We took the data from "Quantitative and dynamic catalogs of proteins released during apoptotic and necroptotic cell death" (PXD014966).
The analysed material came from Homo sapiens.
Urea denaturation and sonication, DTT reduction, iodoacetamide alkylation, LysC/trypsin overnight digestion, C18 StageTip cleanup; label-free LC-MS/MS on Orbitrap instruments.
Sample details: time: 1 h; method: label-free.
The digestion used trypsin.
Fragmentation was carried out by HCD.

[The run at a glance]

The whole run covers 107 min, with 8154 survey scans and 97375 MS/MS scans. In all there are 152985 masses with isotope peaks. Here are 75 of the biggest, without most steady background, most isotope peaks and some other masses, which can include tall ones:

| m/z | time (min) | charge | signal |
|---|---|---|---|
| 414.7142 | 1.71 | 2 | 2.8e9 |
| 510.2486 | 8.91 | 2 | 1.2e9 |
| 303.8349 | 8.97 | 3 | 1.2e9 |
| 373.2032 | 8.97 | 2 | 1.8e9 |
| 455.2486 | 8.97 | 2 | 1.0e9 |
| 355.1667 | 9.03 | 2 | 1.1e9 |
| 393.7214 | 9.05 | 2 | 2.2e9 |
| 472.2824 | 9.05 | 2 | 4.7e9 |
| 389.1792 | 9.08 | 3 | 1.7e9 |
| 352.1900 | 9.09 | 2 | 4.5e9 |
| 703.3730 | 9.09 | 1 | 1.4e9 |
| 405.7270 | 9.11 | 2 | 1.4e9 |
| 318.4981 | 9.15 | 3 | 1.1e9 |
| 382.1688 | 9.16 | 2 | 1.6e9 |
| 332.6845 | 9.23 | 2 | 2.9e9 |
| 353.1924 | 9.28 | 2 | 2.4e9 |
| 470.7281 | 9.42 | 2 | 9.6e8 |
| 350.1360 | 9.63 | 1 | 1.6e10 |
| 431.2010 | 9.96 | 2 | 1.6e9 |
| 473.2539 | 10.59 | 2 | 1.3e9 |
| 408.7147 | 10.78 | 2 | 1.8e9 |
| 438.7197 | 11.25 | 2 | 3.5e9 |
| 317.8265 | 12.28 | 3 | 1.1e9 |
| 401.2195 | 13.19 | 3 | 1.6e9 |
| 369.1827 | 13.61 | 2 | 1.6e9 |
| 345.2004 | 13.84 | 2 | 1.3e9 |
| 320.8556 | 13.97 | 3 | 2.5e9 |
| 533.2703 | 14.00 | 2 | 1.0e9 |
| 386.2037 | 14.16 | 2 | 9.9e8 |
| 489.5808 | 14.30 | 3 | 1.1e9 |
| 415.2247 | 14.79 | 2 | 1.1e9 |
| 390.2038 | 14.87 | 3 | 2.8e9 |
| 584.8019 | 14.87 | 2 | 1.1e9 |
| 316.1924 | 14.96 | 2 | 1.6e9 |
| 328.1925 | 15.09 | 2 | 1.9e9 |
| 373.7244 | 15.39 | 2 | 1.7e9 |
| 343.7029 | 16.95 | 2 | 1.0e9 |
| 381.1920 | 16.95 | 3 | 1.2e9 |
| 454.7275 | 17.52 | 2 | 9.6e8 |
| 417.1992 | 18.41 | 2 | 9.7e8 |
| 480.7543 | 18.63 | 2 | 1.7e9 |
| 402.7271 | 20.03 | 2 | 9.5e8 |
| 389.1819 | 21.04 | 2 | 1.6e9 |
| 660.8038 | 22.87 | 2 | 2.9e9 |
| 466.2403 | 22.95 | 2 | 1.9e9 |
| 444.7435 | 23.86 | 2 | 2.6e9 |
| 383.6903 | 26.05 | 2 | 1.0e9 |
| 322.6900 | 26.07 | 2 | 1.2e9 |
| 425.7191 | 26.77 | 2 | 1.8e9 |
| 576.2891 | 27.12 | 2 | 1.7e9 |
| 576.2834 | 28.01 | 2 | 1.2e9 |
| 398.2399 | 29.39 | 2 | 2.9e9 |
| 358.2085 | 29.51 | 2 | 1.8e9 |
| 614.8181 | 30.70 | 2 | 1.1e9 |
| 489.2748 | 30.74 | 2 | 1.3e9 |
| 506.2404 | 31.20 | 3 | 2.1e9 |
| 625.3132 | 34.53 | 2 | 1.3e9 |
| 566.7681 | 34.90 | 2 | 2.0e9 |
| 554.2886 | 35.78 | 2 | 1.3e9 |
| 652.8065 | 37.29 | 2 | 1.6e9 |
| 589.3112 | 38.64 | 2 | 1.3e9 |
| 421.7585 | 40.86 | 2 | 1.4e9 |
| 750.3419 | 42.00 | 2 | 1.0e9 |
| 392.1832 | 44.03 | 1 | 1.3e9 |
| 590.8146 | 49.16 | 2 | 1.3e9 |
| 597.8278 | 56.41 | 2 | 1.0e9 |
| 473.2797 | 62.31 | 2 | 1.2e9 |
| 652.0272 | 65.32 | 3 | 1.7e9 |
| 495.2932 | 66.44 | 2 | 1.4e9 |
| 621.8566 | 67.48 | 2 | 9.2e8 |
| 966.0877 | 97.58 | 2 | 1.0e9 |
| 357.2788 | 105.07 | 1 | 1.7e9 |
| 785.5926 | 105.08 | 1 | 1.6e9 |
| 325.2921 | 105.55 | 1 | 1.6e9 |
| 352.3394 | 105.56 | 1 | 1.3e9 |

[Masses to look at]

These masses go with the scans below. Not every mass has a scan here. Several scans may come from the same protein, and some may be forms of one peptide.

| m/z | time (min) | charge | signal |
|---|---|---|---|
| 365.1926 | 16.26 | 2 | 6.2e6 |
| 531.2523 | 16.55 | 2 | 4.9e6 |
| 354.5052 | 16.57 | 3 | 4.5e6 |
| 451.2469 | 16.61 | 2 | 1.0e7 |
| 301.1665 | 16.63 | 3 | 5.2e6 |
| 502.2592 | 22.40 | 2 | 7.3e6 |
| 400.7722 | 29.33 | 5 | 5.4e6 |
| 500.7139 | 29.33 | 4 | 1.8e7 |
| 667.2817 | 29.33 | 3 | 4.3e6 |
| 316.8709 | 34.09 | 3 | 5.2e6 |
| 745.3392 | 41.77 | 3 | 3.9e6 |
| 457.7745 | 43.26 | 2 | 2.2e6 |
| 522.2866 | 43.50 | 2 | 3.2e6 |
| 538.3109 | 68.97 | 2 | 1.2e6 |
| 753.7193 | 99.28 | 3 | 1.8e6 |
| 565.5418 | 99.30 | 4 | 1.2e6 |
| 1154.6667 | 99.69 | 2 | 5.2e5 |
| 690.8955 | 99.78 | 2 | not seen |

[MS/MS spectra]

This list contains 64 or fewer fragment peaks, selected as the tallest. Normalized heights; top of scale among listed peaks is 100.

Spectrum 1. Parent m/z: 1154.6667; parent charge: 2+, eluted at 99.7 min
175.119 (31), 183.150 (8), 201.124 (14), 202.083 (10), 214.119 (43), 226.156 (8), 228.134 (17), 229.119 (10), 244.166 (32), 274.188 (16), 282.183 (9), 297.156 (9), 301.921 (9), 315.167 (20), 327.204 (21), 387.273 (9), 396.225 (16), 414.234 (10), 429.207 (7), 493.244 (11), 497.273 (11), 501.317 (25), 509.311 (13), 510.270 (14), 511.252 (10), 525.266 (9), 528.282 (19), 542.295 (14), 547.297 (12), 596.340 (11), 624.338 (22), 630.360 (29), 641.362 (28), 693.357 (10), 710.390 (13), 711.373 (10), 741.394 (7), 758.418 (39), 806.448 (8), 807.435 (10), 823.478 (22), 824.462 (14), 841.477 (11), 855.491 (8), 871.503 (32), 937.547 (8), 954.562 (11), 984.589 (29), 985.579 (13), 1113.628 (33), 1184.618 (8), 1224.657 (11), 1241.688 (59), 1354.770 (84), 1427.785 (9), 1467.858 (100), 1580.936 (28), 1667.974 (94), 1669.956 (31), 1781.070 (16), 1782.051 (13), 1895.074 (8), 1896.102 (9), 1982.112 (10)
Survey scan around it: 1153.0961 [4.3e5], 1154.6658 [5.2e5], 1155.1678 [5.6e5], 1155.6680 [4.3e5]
Interpretation: VNISNISIIIQELLQENIVR
Match confidence: 99%
Protein: Pre-mRNA-splicing factor CWC22 homolog (CWC22, Q9HCG8)
Labelled peaks:
175.119 y1
274.188 y2
387.273 y3
501.317 y4
630.360 y5
758.418 y6
871.503 y7
984.589 y8
1113.628 y9
1241.688 y10
1354.770 y11
1467.858 y12
1580.936 y13
1667.974 y14
1781.070 y15
214.119 b2
327.204 b3
414.234 b4
528.282 b5
641.362 b6
841.477 b8
954.562 b9
741.394 y6-NH3
1224.657 y10-NH3
396.225 b4-H2O
510.270 b5-H2O
511.252 b5-NH3
624.338 b6-NH3
710.390 b7-H2O
711.373 b7-NH3
823.478 b8-H2O
824.462 b8-NH3
937.547 b9-NH3
201.124 IS internal
202.083 SN internal
228.134 NI internal
297.156 NIS-H2O internal
315.167 NIS internal
429.207 NISN internal

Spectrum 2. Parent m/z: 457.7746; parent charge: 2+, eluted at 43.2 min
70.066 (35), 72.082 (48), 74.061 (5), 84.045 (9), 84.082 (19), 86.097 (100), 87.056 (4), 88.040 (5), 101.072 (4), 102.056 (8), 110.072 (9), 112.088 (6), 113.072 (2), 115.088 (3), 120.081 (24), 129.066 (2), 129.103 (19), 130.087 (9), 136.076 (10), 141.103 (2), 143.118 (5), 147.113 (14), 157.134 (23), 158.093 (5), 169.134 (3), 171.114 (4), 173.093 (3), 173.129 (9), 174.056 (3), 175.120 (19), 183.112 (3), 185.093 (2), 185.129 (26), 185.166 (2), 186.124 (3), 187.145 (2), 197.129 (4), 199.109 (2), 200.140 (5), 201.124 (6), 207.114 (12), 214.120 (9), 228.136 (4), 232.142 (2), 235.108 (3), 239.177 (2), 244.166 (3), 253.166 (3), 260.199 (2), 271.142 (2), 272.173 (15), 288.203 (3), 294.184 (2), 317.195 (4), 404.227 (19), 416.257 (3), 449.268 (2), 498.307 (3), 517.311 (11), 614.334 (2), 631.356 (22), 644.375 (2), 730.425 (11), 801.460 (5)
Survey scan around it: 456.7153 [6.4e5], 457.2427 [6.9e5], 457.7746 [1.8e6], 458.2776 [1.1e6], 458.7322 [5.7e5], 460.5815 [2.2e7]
Interpretation: LAVNISAAR
Match confidence: 99%
Protein: T-complex protein 1 subunit zeta (CCT6A, P40227)
Labelled peaks:
175.120 y1
317.195 y3
404.227 y4
517.311 y5
631.356 y6
730.425 y7
801.460 y8
185.129 b2
158.093 y1-NH3
614.334 y6-NH3
157.134 a2
449.268 precursor-NH3 2+
143.118 AV-CO internal
171.114 AV internal
173.129 IS-CO internal
183.112 IS-H2O internal
186.124 VN-CO internal
200.140 NI-CO internal
201.124 IS internal
214.120 VN internal
228.136 NI internal
72.082 V immonium
86.097 L/I immonium
87.056 N immonium
112.088 R-NH3 immonium

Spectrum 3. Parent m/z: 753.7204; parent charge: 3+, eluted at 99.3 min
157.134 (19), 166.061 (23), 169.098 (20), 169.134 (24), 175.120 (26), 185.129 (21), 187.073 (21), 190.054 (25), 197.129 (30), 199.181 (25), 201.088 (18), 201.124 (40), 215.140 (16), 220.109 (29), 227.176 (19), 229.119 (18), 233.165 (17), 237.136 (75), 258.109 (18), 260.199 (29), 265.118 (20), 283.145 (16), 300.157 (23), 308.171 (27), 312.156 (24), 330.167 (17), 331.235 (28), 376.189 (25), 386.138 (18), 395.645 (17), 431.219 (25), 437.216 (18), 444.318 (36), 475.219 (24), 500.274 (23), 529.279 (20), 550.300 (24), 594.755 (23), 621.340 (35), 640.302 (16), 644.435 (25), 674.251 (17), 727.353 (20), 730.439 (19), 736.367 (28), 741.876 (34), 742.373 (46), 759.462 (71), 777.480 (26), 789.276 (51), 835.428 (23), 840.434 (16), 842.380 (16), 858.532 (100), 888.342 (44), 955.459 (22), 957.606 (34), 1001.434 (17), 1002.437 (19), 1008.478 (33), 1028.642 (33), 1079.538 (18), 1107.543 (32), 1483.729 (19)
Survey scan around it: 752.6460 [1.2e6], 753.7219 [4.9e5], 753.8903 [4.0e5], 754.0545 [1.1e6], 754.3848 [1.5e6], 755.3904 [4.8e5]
Interpretation: VHAELADVLTEAVVDSILAIK and an iron(III) ion in place of three protons (+52.911 Da), position not fixed by the fragments
Match confidence: 90%
Protein: T-complex protein 1 subunit zeta (CCT6A, P40227)
Labelled peaks:
260.199 y2
331.235 y3
444.318 y4
644.435 y6
759.462 y7
858.532 y8
957.606 y9
1028.642 y10
237.136 b2
308.171 b3
437.216 b4
550.300 b5
621.340 b6
789.276 b7
888.342 b8
1001.434 b9
386.138 b7-H2O 2+
300.157 EAV internal
1002.437 b9 isotope

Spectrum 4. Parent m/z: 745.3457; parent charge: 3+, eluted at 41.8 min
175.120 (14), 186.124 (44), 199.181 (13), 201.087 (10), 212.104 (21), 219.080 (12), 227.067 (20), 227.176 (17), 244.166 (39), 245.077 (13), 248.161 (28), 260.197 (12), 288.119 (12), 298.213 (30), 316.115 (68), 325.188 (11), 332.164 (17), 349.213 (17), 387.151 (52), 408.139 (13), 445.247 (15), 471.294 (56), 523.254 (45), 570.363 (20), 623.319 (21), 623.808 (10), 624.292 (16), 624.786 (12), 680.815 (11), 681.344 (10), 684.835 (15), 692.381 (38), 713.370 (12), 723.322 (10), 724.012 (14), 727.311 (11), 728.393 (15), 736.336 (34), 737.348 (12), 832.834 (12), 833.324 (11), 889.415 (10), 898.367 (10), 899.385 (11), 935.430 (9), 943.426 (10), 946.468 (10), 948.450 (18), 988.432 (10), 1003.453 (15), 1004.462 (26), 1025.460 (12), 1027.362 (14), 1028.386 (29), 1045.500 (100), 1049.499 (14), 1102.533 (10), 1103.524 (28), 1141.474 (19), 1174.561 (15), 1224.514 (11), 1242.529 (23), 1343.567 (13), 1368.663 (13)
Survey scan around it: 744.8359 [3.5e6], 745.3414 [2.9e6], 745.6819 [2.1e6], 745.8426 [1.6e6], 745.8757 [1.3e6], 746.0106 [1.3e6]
Interpretation: (cam)-KYEDIC(cam)PSTHNM(ox)DVPNIK
Match confidence: 40%
Protein: Eukaryotic translation initiation factor 5A-1 (EIF5A, P63241) (or a close relative), if the peptide is right
Labelled peaks:
260.197 y2
471.294 y4
570.363 y5
946.468 y8
1368.663 y12
684.835 y12 2+
943.426 y16 2+
186.124 b1
832.834 b13 2+
332.164 b2-NH3
724.012 precursor-CH4SO 3+

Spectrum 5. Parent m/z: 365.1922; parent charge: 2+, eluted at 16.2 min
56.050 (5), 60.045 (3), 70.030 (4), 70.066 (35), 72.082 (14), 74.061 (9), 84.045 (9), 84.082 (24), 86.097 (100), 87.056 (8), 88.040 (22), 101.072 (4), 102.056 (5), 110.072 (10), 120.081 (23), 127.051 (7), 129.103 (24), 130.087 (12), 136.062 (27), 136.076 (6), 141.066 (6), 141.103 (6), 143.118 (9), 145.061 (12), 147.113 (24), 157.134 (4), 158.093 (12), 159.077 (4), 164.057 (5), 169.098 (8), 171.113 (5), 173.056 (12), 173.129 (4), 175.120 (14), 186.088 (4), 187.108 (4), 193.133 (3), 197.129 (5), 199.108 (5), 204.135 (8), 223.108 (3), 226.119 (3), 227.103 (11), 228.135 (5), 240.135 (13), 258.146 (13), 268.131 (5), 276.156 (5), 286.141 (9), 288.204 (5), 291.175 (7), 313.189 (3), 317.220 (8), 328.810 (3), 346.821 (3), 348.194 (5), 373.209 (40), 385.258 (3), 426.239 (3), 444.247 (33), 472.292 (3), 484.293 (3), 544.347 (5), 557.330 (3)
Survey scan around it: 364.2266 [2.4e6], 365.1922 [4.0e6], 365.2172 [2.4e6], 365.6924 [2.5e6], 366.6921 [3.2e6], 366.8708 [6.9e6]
Interpretation: DGLAPEK
Match confidence: 99%
Protein: Arginine/serine-rich coiled-coil protein 2 (RSRC2, Q7L4I2)
Labelled peaks:
147.113 y1
276.156 y2
373.209 y3
444.247 y4
557.330 y5
173.056 b2
286.141 b3
129.103 y1-H2O
130.087 y1-NH3
426.239 y4-H2O
268.131 b3-H2O
88.040 a1
145.061 a2
258.146 a3
141.103 AP-CO internal
143.118 GL-CO internal
169.098 AP internal
171.113 GL internal
199.108 PE-CO internal
227.103 PE internal
70.066 P immonium
84.045 E-H2O immonium
84.082 K-NH3 immonium
86.097 L/I immonium
102.056 E immonium

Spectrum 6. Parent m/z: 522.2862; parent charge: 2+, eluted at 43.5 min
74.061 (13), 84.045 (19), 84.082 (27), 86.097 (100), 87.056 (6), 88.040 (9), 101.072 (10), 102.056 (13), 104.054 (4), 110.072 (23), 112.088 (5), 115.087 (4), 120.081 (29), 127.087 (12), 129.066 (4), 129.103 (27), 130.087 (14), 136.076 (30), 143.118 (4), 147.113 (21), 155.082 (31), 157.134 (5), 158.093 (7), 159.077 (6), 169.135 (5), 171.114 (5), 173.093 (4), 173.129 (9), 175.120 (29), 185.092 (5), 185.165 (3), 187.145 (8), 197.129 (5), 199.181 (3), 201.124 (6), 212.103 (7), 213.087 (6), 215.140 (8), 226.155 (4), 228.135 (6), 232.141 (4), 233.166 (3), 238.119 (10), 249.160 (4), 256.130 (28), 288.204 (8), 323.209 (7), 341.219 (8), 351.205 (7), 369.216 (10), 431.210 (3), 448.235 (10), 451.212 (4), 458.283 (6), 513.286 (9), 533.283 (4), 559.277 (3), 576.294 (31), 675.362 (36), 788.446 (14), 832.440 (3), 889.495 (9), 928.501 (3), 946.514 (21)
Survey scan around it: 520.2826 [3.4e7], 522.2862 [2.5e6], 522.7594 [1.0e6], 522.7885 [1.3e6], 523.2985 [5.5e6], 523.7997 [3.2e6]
Interpretation: PGTLVQC(cam)LR
Match confidence: 99%
Protein: Dual E2 ubiquitin-conjugating enzyme/E3 ubiquitin-protein ligase BIRC6 (BIRC6, Q9NR09)
Labelled peaks:
175.120 y1
288.204 y2
448.235 y3
576.294 y4
675.362 y5
788.446 y6
889.495 y7
946.514 y8
155.082 b2
256.130 b3
369.216 b4
158.093 y1-NH3
431.210 y3-NH3
928.501 y8-H2O
238.119 b3-H2O
351.205 b4-H2O
127.087 a2
228.135 a3
341.219 a4
513.286 precursor-H2O 2+
159.077 GT internal
187.145 TL-CO internal
197.129 TL-H2O internal
215.140 TL internal
74.061 T immonium
84.045 Q-NH3 immonium
86.097 L/I immonium
101.072 Q immonium
112.088 R-NH3 immonium

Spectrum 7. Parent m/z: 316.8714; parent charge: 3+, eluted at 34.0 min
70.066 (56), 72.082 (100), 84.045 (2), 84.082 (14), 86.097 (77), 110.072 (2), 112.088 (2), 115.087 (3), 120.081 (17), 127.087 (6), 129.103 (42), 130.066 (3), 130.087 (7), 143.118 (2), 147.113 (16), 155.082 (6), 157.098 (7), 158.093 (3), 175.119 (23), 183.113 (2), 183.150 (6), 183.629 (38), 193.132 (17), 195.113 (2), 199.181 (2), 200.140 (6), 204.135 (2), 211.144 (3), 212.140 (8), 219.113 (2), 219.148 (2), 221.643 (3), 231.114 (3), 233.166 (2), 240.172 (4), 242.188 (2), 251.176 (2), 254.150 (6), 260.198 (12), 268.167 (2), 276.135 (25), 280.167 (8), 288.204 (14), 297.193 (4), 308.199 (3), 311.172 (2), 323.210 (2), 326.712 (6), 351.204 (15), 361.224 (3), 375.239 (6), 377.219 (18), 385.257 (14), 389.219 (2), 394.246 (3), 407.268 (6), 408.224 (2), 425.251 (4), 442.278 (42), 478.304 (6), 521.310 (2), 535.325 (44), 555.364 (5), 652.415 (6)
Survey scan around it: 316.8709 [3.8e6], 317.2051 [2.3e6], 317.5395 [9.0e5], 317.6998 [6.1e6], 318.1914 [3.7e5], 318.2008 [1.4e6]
Interpretation: unknown

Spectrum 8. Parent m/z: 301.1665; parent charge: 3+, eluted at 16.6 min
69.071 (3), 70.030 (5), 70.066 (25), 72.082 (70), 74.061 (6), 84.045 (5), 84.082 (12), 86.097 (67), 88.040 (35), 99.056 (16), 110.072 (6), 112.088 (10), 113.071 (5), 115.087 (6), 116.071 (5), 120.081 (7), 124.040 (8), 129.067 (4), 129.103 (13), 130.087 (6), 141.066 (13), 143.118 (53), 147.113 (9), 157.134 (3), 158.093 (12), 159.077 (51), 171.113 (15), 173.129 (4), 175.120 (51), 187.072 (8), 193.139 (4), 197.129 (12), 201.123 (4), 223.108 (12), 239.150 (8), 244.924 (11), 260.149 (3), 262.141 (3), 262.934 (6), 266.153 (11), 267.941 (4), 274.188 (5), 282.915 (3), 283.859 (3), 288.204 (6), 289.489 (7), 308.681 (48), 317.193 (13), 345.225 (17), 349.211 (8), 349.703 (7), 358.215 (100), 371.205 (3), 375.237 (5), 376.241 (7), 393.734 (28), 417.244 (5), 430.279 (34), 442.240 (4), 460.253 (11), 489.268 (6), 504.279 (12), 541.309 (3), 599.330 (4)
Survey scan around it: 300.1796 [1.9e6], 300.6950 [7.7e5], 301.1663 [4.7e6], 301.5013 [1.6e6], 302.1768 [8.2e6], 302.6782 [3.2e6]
Interpretation: DAVRDGLR
Match confidence: 99%
Protein: T-complex protein 1 subunit zeta (CCT6A, P40227)
Labelled peaks:
175.120 y1
288.204 y2
345.225 y3
460.253 y4
308.681 y5 2+
358.215 y6 2+
393.734 y7 2+
187.072 b2
442.240 b4
158.093 y1-NH3
599.330 y5-NH3
349.211 y6-H2O 2+
349.703 y6-NH3 2+
88.040 a1
159.077 a2
143.118 AV-CO internal
171.113 AV internal
371.205 VRD internal
72.082 V immonium
86.097 L/I immonium
112.088 R-NH3 immonium

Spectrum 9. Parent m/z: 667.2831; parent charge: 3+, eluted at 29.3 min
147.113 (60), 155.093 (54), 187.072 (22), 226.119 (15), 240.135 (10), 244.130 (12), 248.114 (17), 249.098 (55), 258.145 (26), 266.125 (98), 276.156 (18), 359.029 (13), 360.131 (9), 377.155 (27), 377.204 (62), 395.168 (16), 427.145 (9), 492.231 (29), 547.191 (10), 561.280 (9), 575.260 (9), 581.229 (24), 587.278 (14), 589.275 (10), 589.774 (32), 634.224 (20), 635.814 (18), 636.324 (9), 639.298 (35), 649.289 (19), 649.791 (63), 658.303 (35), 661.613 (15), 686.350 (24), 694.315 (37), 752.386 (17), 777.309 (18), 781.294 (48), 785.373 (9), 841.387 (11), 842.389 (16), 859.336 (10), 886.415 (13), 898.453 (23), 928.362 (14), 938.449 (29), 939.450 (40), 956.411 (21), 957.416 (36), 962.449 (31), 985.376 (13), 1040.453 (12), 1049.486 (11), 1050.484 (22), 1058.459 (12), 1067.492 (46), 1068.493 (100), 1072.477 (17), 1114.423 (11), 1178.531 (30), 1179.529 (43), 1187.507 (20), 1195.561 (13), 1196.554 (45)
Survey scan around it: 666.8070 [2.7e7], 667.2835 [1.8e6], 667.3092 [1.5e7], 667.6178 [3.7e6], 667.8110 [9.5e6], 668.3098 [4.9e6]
Interpretation: C(cam)RDDSFFGETSHNYHK
Match confidence: 99%
Protein: Matrin-3 (MATR3, P43243)
Labelled peaks:
147.113 y1
561.280 y4
785.373 y6
886.415 y7
1072.477 y9
547.191 b4
634.224 b5
781.294 b6
928.362 b7
985.376 b8
1114.423 b9
777.309 b13 2+
661.613 precursor-NH3 3+

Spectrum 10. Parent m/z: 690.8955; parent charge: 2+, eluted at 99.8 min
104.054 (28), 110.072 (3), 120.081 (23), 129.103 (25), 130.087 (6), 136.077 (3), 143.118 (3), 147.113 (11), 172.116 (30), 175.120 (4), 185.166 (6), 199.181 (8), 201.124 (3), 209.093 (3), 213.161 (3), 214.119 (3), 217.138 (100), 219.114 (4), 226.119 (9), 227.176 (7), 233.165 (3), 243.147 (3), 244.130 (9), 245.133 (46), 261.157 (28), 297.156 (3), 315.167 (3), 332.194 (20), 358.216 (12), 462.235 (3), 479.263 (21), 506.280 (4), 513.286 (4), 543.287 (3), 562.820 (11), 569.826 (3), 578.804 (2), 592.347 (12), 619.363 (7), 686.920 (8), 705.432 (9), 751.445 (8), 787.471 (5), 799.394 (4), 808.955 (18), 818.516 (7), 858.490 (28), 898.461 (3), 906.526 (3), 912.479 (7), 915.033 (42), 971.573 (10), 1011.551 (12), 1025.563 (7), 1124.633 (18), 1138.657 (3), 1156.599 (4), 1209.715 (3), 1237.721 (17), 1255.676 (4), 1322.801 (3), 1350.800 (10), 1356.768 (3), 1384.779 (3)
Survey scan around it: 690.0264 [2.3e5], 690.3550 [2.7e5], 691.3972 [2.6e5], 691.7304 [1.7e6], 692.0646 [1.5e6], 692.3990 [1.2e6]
Interpretation: (pyro)-QGLVNVALDILSR
Match confidence: 55%
Protein: Transformation/transcription domain-associated protein (TRRAP, Q9Y4A5), if the peptide is right
Labelled peaks:
175.120 y1
787.471 y7
Likely interfering peptide: MLLVDELRDAVLLLFANK, 3+, precursor 691.73. Ions: y1 147.113, b2 245.133, y2 261.157, y3 332.194, b3 358.216, y4 479.263, y5 592.347, y6 705.432, y7 818.516, b10 1156.599, b11 1255.676

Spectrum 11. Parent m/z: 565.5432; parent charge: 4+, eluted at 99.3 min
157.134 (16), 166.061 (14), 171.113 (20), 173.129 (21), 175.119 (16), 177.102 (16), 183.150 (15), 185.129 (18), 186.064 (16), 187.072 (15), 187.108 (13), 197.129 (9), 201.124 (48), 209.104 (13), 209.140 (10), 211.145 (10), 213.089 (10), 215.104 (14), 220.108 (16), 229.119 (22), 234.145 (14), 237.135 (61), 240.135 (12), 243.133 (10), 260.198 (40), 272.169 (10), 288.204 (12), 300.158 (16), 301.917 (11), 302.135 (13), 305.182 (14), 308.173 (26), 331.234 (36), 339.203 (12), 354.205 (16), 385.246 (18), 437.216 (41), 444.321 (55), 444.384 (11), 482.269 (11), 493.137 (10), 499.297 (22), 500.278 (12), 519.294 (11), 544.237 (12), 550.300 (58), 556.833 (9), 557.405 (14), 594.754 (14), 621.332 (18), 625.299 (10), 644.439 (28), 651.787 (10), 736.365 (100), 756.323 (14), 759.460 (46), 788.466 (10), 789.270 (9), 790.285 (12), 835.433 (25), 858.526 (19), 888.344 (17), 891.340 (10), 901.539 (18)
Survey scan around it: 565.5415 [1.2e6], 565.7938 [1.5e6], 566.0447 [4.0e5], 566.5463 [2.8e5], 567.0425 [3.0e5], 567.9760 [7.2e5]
The same neutral mass as scan 3, in a different charge state and at about the same time. Shared peaks include that scan's b7, b8, y2, y3, y4, y6, y7 and y8.
Interpretation: VHAELADVLTEAVVDSILAIK with an iron(III) ion in place of three protons (+52.911 Da) (unlocalised)
Match confidence: 90%
Protein: T-complex protein 1 subunit zeta (CCT6A, P40227)
Labelled peaks:
260.198 y2
331.234 y3
444.321 y4
557.405 y5
644.439 y6
759.460 y7
858.526 y8
237.135 b2
308.173 b3
437.216 b4
550.300 b5
621.332 b6
789.270 b7
888.344 b8
651.787 b12 2+
209.140 a2
300.158 EAV internal
302.135 TEA internal
385.246 SILA internal

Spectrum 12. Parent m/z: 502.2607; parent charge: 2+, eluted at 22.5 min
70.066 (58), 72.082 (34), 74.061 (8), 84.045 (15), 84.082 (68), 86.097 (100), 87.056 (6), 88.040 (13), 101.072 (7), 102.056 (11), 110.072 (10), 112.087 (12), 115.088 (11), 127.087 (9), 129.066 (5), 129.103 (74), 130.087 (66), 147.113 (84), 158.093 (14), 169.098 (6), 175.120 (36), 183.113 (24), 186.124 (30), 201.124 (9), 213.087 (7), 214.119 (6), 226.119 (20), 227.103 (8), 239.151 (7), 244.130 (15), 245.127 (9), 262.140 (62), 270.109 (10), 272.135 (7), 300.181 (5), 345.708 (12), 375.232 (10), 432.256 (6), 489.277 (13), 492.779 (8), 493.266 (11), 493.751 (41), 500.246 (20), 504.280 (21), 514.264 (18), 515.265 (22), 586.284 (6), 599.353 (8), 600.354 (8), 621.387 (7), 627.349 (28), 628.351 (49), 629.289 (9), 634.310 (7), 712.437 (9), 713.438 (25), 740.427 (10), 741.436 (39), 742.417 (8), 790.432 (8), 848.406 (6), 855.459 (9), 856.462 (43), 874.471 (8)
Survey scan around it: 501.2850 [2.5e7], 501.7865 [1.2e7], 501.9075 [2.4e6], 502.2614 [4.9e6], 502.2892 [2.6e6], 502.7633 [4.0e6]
Interpretation: RDLDELSR
Match confidence: 35%
Competing matches: KNAADEISR, 5%
More than one sequence is compatible with the scan.
Protein: Matrin-3 (MATR3, P43243), if the peptide is right
Labelled peaks (best match):
175.120 y1
375.232 y3
504.280 y4
272.135 b2
500.246 b4
629.289 b5
158.093 y1-NH3
245.127 y2-NH3
244.130 y4-NH3 2+
493.751 precursor-NH3 2+
84.045 E-H2O immonium
86.097 L/I immonium
88.040 D immonium
102.056 E immonium
112.087 R-NH3 immonium

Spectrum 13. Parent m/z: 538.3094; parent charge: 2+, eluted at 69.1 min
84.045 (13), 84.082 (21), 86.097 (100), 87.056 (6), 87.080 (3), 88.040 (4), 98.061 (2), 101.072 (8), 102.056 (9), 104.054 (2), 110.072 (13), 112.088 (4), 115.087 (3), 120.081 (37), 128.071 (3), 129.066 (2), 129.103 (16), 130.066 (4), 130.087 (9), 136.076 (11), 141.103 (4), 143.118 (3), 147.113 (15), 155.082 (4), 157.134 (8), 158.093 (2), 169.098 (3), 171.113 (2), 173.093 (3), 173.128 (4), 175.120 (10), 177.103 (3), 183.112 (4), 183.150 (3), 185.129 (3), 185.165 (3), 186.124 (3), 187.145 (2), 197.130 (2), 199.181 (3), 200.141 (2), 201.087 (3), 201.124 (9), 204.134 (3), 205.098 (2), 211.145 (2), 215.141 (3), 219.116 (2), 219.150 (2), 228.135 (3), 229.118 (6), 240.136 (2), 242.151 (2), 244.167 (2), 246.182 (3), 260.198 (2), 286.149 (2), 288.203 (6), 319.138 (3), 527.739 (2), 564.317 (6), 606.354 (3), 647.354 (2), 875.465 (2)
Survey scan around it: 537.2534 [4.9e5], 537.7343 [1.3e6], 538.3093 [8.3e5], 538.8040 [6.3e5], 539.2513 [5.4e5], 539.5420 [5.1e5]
Interpretation: LDLQFQAIK
Match confidence: 95%
Protein: Transformation/transcription domain-associated protein (TRRAP, Q9Y4A5)
Labelled peaks:
147.113 y1
260.198 y2
606.354 y5
229.118 b2
129.103 y1-H2O
130.087 y1-NH3
201.124 a2
157.134 AI-CO internal
185.129 AI internal
242.151 LQ internal
84.045 Q-NH3 immonium
84.082 K-NH3 immonium
86.097 L/I immonium
88.040 D immonium
101.072 Q immonium
120.081 F immonium

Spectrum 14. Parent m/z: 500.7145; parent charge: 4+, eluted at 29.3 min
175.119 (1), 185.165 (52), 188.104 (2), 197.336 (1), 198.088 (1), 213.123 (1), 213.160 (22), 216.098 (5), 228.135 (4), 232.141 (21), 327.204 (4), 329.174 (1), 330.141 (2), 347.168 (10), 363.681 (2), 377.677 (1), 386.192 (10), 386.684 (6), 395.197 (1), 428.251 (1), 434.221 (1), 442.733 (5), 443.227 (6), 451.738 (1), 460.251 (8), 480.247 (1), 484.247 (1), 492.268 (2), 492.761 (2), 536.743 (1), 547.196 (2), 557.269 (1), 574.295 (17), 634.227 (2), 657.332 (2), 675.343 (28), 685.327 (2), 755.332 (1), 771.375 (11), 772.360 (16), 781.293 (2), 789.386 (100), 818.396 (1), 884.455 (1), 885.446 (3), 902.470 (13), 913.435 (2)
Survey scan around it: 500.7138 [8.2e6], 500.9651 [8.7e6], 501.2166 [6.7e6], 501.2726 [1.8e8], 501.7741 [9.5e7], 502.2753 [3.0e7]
Same neutral mass as scan 9, at another charge and at about the same time. Shared peaks include scan 9's b4, b5 and b6.
Interpretation: C(cam)RDDSFFGETSHNYHK
Match confidence: 90%
Protein: Matrin-3 (MATR3, P43243)
Labelled peaks:
536.743 y9 2+
547.196 b4
634.227 b5
781.293 b6

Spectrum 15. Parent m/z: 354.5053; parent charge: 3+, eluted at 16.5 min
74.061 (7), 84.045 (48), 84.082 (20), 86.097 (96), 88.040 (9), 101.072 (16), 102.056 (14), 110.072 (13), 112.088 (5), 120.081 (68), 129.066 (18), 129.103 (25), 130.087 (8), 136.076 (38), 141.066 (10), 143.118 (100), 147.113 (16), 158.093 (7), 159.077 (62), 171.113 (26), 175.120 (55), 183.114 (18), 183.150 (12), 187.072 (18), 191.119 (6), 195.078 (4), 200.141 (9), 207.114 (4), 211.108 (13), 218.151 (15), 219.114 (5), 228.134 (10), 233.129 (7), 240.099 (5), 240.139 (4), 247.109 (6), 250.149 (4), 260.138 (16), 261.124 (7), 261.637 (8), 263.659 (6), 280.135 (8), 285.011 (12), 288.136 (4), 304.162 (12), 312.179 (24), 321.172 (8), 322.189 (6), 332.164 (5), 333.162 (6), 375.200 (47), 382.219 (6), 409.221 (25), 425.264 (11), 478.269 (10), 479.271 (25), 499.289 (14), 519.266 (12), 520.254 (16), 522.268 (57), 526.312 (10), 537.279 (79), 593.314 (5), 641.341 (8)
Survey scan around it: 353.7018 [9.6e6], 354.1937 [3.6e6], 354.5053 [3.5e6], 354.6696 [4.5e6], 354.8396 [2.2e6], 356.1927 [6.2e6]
Interpretation: EQYDTIHR
Match confidence: 99%
Protein: Pre-mRNA-splicing factor CWC22 homolog (CWC22, Q9HCG8)
Labelled peaks:
175.120 y1
312.179 y2
425.264 y3
526.312 y4
263.659 y4 2+
641.341 y5
321.172 y5 2+
158.093 y1-NH3
240.099 b2-H2O
102.056 a1
74.061 T immonium
84.045 E-H2O immonium
86.097 L/I immonium
88.040 D immonium
101.072 Q immonium
110.072 H immonium
112.088 R-NH3 immonium
136.076 Y immonium

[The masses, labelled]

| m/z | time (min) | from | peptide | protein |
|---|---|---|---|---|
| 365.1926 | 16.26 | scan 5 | DGLAPEK | RSRC2 |
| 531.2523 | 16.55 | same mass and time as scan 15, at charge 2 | EQYDTIHR | CWC22 |
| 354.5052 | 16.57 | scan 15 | EQYDTIHR | CWC22 |
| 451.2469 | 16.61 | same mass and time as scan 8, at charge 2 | DAVRDGLR | CCT6A |
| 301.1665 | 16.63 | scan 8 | DAVRDGLR | CCT6A |
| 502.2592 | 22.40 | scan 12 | RDLDELSR (only a guess) | MATR3, if the peptide is right |
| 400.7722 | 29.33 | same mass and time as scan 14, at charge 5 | C(cam)RDDSFFGETSHNYHK | MATR3 |
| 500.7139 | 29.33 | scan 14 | C(cam)RDDSFFGETSHNYHK | MATR3 |
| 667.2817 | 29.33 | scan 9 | C(cam)RDDSFFGETSHNYHK | MATR3 |
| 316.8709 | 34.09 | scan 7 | unknown | - |
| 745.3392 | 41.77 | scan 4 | (cam)-KYEDIC(cam)PSTHNM(ox)DVPNIK (only a guess) | EIF5A (or a close relative), if the peptide is right |
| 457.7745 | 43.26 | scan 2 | LAVNISAAR | CCT6A |
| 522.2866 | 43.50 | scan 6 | PGTLVQC(cam)LR | BIRC6 |
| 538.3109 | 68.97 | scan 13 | LDLQFQAIK | TRRAP |
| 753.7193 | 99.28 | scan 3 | VHAELADVLTEAVVDSILAIK with an iron(III) ion in place of three protons (+52.911 Da); the site is not settled | CCT6A |
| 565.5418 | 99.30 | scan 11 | VHAELADVLTEAVVDSILAIK, carrying an iron(III) ion in place of three protons (+52.911 Da) at an undetermined site | CCT6A |
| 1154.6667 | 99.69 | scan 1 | VNISNISIIIQELLQENIVR | CWC22 |
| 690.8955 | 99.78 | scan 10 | (pyro)-QGLVNVALDILSR (uncertain) | TRRAP, if the peptide is right |

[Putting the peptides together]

- Scans 1 and 15: 2 peptides of Pre-mRNA-splicing factor CWC22 homolog (CWC22, Q9HCG8). These scans cover residues 173-192 and 531-538 of its 908 residues.
- Scans 2, 3, 8 and 11: 3 peptides of T-complex protein 1 subunit zeta (CCT6A, P40227). These scans cover residues 20-28, 160-180 and 389-396 of its 531 residues.